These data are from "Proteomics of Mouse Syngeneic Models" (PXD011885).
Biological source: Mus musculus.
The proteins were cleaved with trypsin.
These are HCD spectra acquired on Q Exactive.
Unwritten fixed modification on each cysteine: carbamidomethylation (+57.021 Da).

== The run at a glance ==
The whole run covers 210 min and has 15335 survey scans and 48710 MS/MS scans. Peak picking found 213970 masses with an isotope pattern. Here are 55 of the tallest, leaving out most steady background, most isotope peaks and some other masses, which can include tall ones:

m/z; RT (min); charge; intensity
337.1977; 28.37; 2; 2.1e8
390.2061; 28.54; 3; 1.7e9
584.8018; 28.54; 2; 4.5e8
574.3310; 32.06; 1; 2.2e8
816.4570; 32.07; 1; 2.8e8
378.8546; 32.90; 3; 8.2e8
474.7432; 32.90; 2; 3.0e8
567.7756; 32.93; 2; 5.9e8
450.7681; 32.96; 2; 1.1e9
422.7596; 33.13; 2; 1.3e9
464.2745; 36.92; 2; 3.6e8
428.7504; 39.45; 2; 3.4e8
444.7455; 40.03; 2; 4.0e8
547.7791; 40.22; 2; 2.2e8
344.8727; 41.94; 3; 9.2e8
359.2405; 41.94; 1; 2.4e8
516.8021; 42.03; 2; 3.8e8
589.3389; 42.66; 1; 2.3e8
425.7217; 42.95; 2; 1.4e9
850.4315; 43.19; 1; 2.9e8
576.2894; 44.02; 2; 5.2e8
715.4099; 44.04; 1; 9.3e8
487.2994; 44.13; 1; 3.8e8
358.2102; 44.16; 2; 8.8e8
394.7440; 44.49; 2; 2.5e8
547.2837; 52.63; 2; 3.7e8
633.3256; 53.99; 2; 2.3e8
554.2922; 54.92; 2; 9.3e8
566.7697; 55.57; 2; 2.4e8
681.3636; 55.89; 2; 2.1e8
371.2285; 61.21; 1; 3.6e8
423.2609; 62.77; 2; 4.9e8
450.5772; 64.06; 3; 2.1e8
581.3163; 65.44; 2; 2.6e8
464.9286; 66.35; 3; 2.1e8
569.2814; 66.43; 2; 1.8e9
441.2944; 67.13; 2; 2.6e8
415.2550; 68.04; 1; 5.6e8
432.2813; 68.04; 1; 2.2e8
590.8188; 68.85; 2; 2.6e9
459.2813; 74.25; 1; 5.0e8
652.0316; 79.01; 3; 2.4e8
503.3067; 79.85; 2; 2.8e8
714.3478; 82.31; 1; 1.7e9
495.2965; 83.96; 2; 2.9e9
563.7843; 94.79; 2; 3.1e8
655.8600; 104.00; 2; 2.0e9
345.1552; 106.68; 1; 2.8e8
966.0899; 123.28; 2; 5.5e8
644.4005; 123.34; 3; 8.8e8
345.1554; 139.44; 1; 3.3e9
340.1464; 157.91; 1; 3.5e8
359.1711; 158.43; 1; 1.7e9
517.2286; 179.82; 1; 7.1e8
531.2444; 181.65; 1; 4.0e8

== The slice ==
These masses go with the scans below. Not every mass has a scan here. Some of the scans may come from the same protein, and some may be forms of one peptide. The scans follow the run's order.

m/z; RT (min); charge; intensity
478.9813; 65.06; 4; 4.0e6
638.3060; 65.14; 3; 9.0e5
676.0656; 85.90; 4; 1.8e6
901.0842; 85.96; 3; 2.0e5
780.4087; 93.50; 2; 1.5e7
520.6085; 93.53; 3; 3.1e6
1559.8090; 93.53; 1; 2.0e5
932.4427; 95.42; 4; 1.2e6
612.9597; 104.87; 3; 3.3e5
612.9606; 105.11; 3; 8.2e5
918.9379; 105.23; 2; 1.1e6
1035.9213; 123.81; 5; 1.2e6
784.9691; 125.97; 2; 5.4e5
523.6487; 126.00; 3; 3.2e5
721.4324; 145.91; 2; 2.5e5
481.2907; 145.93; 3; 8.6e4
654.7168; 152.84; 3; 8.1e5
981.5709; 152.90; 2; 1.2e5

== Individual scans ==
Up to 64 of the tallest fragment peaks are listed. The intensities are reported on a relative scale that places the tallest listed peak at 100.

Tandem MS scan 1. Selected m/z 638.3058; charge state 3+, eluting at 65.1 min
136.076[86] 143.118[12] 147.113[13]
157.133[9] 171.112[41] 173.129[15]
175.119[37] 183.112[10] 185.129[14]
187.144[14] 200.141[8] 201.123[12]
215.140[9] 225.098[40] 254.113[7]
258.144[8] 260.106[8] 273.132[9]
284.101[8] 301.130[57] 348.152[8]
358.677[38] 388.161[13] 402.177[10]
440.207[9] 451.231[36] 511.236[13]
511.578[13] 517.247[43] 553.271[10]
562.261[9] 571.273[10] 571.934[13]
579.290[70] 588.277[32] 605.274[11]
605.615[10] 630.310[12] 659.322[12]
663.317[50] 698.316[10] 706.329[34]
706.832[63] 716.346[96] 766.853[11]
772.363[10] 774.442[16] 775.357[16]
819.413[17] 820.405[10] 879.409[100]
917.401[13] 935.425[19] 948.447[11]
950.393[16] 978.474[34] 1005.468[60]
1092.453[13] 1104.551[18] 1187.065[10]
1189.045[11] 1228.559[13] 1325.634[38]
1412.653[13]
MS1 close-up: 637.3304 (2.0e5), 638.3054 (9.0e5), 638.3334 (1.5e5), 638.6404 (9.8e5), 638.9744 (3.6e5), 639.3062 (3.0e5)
Peaks accounted for: imm(Y) at 136.076, a2 at 173.129, y1 at 175.119, b2-H2O at 183.112, b2 at 201.123, int(HS) at 225.098, int(YH-CO) at 273.132, int(YH) at 301.130, y5 2+ at 358.677, int(YHS) at 388.161, int(TYH) at 402.177, y6 2+ at 440.207, y3 at 451.231, y12 3+ at 517.247, y4-NH3 at 562.261, y8 2+ at 571.273, y4 at 579.290, b5 at 588.277, y10 2+ at 663.317, y11-NH3 2+ at 698.316, y11 2+ at 706.832, y5 at 716.346, y12-NH3 2+ at 766.853, b7 at 772.363, y12 2+ at 775.357, y6 at 879.409, b8 at 935.425, y7 at 978.474, y9 at 1228.559, y10 at 1325.634, y11 at 1412.653
Best hit: VTYHSPSYVYHQFER
Match confidence: secure, 99%
Source protein: Envelope glycoprotein (env, Q60589)

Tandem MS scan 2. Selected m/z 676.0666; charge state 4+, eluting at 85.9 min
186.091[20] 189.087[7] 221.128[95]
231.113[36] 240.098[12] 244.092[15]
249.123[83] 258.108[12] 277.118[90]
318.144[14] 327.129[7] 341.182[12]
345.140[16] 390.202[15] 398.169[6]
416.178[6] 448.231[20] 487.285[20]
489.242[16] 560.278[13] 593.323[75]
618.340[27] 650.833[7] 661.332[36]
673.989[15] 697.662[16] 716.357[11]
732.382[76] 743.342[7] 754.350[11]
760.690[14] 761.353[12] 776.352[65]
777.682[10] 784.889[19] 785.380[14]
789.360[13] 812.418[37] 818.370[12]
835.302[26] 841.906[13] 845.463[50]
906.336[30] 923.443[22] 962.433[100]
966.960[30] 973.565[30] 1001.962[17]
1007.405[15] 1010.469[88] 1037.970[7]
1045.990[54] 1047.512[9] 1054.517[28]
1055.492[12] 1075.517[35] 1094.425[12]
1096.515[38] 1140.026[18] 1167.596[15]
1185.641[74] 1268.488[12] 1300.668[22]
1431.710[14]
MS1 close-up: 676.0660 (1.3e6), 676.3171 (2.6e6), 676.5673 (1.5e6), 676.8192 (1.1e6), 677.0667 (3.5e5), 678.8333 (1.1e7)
Peaks accounted for: int(TS) at 189.087, a2 at 221.128, b2-H2O at 231.113, b2 at 249.123, b3-H2O at 318.144, int(PDK) at 341.182, y3 at 448.231, y8 2+ at 487.285, y10 2+ at 593.323, y5 at 618.340, y11 2+ at 650.833, y17 3+ at 673.989, y18 3+ at 697.662, y12 2+ at 716.357, y6 at 732.382, y13 2+ at 784.889, y21 3+ at 789.360, y22 3+ at 818.370, y14 2+ at 841.906, y7 at 845.463, y15 2+ at 923.443, y16 2+ at 966.960, y8 at 973.565, y17-NH3 2+ at 1001.962, y17 2+ at 1010.469, y18 2+ at 1045.990, y19 2+ at 1096.515, y20 2+ at 1140.026, y10 at 1185.641, y11 at 1300.668, y12 at 1431.710
Best hit: FTSSSTASSYNHMDPDKLNGLWSR
Match confidence: secure, 99%
Source protein: Torsin-1A-interacting protein 1 (Tor1aip1, Q921T2)
Probably mixed in: FEIWDTAGQER [z=2] - b2 at 277.118, b3 at 390.202, y4 at 489.242, y5 at 560.278, y6 at 661.332, y7 at 776.352, y8 at 962.433, y9 at 1075.517

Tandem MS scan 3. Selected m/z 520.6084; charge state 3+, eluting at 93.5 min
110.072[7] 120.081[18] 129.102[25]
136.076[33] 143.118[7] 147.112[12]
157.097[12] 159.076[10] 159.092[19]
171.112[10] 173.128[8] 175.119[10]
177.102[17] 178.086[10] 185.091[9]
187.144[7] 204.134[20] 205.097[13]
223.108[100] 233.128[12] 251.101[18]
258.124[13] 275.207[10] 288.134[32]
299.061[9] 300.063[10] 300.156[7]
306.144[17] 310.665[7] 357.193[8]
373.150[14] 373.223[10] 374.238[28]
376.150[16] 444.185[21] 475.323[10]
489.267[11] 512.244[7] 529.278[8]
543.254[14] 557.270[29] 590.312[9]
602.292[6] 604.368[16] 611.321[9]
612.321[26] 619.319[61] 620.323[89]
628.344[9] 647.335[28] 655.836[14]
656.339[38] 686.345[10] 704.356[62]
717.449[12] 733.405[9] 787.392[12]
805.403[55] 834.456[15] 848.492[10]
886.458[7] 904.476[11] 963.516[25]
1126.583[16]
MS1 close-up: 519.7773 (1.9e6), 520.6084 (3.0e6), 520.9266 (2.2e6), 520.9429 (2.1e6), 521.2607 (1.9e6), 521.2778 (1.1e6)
Peaks accounted for: y1-H2O at 129.102, a2 at 143.118, y1 at 147.112, imm(W) at 159.092, b2 at 171.112, y2 at 204.134, b3 at 300.156, int(WAV) at 357.193, int(GEW) at 373.150, y4 at 374.238, int(GEWA) at 444.185, y5 at 489.267, y12-NH3 2+ at 529.278, b5 at 557.270, y6 at 590.312, a6 at 628.344, y7 at 647.335, b6 at 656.339, y8-H2O at 686.345, y8 at 704.356, y9-H2O at 787.392, y9 at 805.403, y10-H2O at 886.458, y10 at 904.476
Best hit: LGEWAVVTGGTDGIGK
Match confidence: secure, 99%
Source protein: Very-long-chain 3-oxoacyl-CoA reductase (Hsd17b12, O70503)
Probably mixed in: SYSPYDMLESIKK [z=3] - b2 at 251.101, y2 at 275.207, y4 at 475.323, y5 at 604.368, y6 at 717.449, y7 at 848.492, y8 at 963.516, y9 at 1126.583

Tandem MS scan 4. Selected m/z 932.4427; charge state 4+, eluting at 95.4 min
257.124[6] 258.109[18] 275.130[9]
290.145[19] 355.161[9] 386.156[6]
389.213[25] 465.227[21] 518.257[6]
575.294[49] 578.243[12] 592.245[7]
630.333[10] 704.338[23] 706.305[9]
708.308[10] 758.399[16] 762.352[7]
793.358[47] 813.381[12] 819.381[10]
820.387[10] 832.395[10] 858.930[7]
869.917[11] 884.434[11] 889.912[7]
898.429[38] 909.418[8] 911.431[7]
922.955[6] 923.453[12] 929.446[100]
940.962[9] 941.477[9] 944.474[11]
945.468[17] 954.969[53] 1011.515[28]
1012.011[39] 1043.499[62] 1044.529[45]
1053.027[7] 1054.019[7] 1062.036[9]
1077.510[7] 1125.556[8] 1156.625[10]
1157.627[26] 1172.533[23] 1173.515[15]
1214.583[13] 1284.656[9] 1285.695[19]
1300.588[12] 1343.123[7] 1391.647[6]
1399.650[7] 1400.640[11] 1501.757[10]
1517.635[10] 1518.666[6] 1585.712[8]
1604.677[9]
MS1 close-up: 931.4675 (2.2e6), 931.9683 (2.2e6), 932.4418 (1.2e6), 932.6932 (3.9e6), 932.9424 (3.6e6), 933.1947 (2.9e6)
Peaks accounted for: int(QE) at 258.109, y2 at 290.145, int(PQE) at 355.161, y3 at 389.213, y7 2+ at 465.227, y4 at 575.294, int(PHNQD) at 592.245, y5 at 704.338, b7 at 762.352, b14 2+ at 793.358, y6 at 832.395, b16-NH3 2+ at 889.912, b16 2+ at 898.429, b8 at 909.418, y7-H2O at 911.431, y7 at 929.446, b17 2+ at 954.969, b18 2+ at 1011.515, b18 2+ isotope at 1012.011, y8 at 1043.499, b19-H2O 2+ at 1053.027, b19 2+ at 1062.036, b10 at 1077.510, b21-NH3 2+ at 1125.556, y9 at 1172.533, y10 at 1300.588, b25 2+ at 1399.650, y12 at 1517.635, b14 at 1585.712, y13 at 1604.677
Best hit: GLPHNQDFPAHENQPLLLTSGCQENPQEWVDR
Match confidence: secure, 99%
Source protein: Torsin-1A-interacting protein 1 (Tor1aip1, Q921T2)

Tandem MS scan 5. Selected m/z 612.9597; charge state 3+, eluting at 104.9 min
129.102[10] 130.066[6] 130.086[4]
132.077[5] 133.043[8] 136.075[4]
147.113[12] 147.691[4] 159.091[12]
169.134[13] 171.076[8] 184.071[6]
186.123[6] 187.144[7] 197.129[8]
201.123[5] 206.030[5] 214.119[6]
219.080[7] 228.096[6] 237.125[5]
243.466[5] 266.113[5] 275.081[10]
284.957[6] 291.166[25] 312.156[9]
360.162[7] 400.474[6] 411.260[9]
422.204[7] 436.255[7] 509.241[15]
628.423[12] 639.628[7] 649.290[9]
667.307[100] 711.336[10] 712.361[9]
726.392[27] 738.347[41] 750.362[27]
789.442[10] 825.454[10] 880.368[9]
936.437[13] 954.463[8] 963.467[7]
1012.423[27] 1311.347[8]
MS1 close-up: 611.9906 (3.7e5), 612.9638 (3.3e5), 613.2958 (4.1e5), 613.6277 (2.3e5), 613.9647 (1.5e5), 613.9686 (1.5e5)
Peaks accounted for: y1-H2O at 129.102, y1-NH3 at 130.086, imm(C(cam)) at 133.043, y1 at 147.113, int(PV-CO) at 169.134, y2-H2O at 186.123, int(PV) at 197.129, int(VN) at 214.119, int(SM) at 219.080, int(NC) at 275.081, y3 at 291.166, int(PVD) at 312.156, y4 at 422.204, y5 at 509.241, y7-H2O at 649.290, y7 at 667.307, b7 at 726.392, y8 at 738.347, b8 at 825.454, y9-H2O at 880.368, y10 at 1012.423
Best hit: LGPVDMLVNCAGTSMSGK
Match confidence: probable, 90%
Source protein: 3-ketodihydrosphingosine reductase (Kdsr, Q6GV12)

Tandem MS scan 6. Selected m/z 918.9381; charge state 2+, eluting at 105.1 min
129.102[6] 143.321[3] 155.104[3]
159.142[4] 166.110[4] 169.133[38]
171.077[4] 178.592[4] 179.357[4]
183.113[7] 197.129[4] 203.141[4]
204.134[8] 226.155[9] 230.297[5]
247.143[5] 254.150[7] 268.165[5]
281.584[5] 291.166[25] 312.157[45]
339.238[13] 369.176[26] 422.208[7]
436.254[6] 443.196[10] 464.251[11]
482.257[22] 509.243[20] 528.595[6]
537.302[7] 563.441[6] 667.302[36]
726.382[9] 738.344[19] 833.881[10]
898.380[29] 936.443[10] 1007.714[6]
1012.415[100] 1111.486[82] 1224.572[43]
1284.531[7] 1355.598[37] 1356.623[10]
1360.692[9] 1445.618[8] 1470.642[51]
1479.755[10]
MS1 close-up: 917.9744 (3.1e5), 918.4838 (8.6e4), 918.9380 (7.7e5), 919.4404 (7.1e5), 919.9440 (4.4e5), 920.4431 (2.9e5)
The same neutral mass as scan 5, at another charge and at about the same time. The peaks in common include that scan's b7, y3, y4, y5, y7, y8 and y10.
Peaks accounted for: y1-H2O at 129.102, int(PV-CO) at 169.133, int(PV) at 197.129, y2 at 204.134, int(GPV) at 254.150, b3 at 268.165, y3 at 291.166, int(PVD) at 312.157, int(GPVD) at 369.176, y4 at 422.208, int(PVDM) at 443.196, b5-H2O at 464.251, b5 at 482.257, y5 at 509.243, y7 at 667.302, b7 at 726.382, y8 at 738.344, y16 2+ at 833.881, y9 at 898.380, y10 at 1012.415, y11 at 1111.486, y12 at 1224.572, y13 at 1355.598, y14 at 1470.642
Best hit: LGPVDMLVNCAGTSMSGK
Match confidence: secure, 99%
Source protein: 3-ketodihydrosphingosine reductase (Kdsr, Q6GV12)

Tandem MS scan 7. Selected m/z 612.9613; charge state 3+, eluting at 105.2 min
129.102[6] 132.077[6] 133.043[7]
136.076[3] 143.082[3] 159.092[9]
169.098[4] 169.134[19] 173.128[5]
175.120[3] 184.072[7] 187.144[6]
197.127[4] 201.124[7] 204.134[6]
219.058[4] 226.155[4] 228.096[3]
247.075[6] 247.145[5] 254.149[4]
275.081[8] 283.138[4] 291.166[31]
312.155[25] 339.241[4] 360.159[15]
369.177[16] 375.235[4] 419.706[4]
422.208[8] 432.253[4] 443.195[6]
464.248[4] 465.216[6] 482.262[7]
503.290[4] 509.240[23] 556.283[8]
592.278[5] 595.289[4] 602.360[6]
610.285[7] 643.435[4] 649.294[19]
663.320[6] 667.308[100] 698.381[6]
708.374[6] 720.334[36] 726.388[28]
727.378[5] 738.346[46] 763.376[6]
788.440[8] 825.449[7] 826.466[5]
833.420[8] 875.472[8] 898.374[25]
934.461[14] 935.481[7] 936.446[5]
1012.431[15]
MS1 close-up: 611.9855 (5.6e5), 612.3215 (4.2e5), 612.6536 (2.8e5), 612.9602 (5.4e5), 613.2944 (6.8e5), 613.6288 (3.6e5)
The same neutral mass as scan 6, in a different charge state and at about the same time. Recurring here: that scan's y2, y3, y4, y5, y7, y8, y9 and y10.
Peaks accounted for: y1-H2O at 129.102, imm(C(cam)) at 133.043, int(PV-CO) at 169.134, int(PV) at 197.127, y2 at 204.134, int(DM) at 247.075, int(GPV) at 254.149, int(NC) at 275.081, y3 at 291.166, int(PVD) at 312.155, int(DML) at 360.159, int(GPVD) at 369.177, y4 at 422.208, int(PVDM) at 443.195, b5-H2O at 464.248, b5 at 482.262, y5 at 509.240, int(PVDML) at 556.283, y6-H2O at 592.278, b6-H2O at 595.289, y6 at 610.285, y7-H2O at 649.294, y7 at 667.308, b7-H2O at 708.374, y8-H2O at 720.334, b7 at 726.388, y8 at 738.346, b8 at 825.449, y9 at 898.374, y10 at 1012.431
Best hit: LGPVDMLVNCAGTSMSGK
Match confidence: secure, 99%
Source protein: 3-ketodihydrosphingosine reductase (Kdsr, Q6GV12)

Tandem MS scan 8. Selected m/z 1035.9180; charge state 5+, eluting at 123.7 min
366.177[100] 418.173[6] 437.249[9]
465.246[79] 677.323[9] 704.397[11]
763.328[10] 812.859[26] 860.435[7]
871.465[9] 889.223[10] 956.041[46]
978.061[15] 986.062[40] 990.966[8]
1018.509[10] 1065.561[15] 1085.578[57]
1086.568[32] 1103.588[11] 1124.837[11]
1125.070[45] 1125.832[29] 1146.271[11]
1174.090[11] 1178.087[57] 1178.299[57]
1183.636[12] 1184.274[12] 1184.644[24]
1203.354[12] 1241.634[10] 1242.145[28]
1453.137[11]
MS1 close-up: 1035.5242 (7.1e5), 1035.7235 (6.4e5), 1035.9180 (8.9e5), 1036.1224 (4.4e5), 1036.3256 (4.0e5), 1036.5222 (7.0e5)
Peaks accounted for: no ion series assigned
Best hit: unidentified

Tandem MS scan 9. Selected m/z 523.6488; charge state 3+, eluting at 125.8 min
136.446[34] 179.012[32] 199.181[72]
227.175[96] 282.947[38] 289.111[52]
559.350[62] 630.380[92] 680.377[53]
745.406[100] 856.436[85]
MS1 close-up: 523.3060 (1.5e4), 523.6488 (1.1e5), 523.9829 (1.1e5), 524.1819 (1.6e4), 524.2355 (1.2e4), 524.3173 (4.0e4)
Peaks accounted for: a2 at 199.181, b2 at 227.175, y5 at 559.350, y6 at 630.380, y7 at 745.406, y8-NH3 at 856.436
Best hit: ILLLTAAQDAAEVLK
Match confidence: probable, 90%
Source protein: Torsin-1A-interacting protein 1 (Tor1aip1, Q921T2)

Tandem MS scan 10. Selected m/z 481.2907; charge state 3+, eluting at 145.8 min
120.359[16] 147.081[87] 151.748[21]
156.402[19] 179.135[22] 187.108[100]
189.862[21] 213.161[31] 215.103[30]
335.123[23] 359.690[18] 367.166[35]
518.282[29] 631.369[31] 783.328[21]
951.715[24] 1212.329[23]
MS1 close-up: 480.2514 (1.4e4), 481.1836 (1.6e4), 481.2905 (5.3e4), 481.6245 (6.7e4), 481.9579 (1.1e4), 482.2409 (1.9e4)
Peaks accounted for: a2 at 187.108, b2 at 215.103, y4 at 518.282, y5 at 631.369
Best hit: DVALVLTVLLEEK
Match confidence: probable, 90%
Source protein: Torsin-1A-interacting protein 1 (Tor1aip1, Q921T2)

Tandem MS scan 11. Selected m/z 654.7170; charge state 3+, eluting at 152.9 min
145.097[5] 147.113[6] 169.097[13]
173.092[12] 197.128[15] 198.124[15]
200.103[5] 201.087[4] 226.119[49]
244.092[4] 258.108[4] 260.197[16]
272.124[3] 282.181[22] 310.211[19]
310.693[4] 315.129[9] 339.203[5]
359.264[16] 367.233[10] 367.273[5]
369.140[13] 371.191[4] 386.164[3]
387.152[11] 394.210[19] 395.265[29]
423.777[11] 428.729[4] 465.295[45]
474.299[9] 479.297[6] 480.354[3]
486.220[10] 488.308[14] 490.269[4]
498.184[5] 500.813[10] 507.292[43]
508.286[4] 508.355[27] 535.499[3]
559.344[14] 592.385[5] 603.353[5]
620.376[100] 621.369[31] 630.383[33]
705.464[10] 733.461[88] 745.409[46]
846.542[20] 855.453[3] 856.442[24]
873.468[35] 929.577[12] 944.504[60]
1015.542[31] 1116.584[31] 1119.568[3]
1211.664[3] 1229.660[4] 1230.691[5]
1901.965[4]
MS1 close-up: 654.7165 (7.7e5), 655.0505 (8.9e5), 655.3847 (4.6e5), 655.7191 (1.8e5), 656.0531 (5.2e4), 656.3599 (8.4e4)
Relative to scan 9, the neutral mass is about 393.20 Da heavier. The peaks in common include that scan's y5, y6 and y7. Shifted by that mass: that scan's b2 to 620.376 (b6 here).
Peaks accounted for: int(TA-CO) at 145.097, y1 at 147.113, int(PA) at 169.097, int(TA) at 173.092, a2 at 198.124, int(AQ) at 200.103, int(AE) at 201.087, b2 at 226.119, int(QD) at 244.092, int(DAA) at 258.108, y2 at 260.197, int(AAE) at 272.124, int(PAI) at 282.181, int(AQD) at 315.129, y3 at 359.264, int(AAEV) at 371.191, int(AAQD) at 386.164, int(DAAE) at 387.152, b4 at 394.210, int(PAIL) at 395.265, y8-NH3 2+ at 428.729, a5 at 479.297, y4 at 488.308, b5-NH3 at 490.269, b5 at 507.292, y5 at 559.344, a6 at 592.385, b6-NH3 at 603.353, b6 at 620.376, y6 at 630.383, a7 at 705.464, b7 at 733.461, y7 at 745.409, b8 at 846.542, y8-H2O at 855.453, y8-NH3 at 856.442, y8 at 873.468, b9-H2O at 929.577, y9 at 944.504, y10 at 1015.542, y11 at 1116.584, y12-H2O at 1211.664
Best hit: PQPAILLLTAAQDAAEVLK
Match confidence: secure, 99%
Source protein: Torsin-1A-interacting protein 1 (Tor1aip1, Q921T2)

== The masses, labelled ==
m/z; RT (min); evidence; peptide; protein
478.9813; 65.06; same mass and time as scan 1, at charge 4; VTYHSPSYVYHQFER; env
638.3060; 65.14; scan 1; VTYHSPSYVYHQFER; env
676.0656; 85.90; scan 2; FTSSSTASSYNHMDPDKLNGLWSR; Tor1aip1
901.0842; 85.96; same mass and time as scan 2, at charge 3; FTSSSTASSYNHMDPDKLNGLWSR; Tor1aip1
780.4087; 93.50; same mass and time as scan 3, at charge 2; LGEWAVVTGGTDGIGK; Hsd17b12
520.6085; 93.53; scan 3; LGEWAVVTGGTDGIGK; Hsd17b12
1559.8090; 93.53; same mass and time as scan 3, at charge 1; LGEWAVVTGGTDGIGK; Hsd17b12
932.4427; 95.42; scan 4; GLPHNQDFPAHENQPLLLTSGCQENPQEWVDR; Tor1aip1
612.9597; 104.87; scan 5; LGPVDMLVNCAGTSMSGK; Kdsr
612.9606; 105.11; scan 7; LGPVDMLVNCAGTSMSGK; Kdsr
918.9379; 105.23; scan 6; LGPVDMLVNCAGTSMSGK; Kdsr
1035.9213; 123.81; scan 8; unassigned; -
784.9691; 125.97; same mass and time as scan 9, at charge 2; ILLLTAAQDAAEVLK; Tor1aip1
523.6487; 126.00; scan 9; ILLLTAAQDAAEVLK; Tor1aip1
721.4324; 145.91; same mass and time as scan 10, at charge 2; DVALVLTVLLEEK; Tor1aip1
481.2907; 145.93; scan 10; DVALVLTVLLEEK; Tor1aip1
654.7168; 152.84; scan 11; PQPAILLLTAAQDAAEVLK; Tor1aip1
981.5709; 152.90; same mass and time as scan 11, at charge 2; PQPAILLLTAAQDAAEVLK; Tor1aip1

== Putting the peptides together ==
- Scans 2, 4, 9, 10 and 11: 5 peptides of Torsin-1A-interacting protein 1 (Tor1aip1, Q921T2). These scans cover residues 275-306, 417-435, 517-529 and 552-575 of its 595 residues.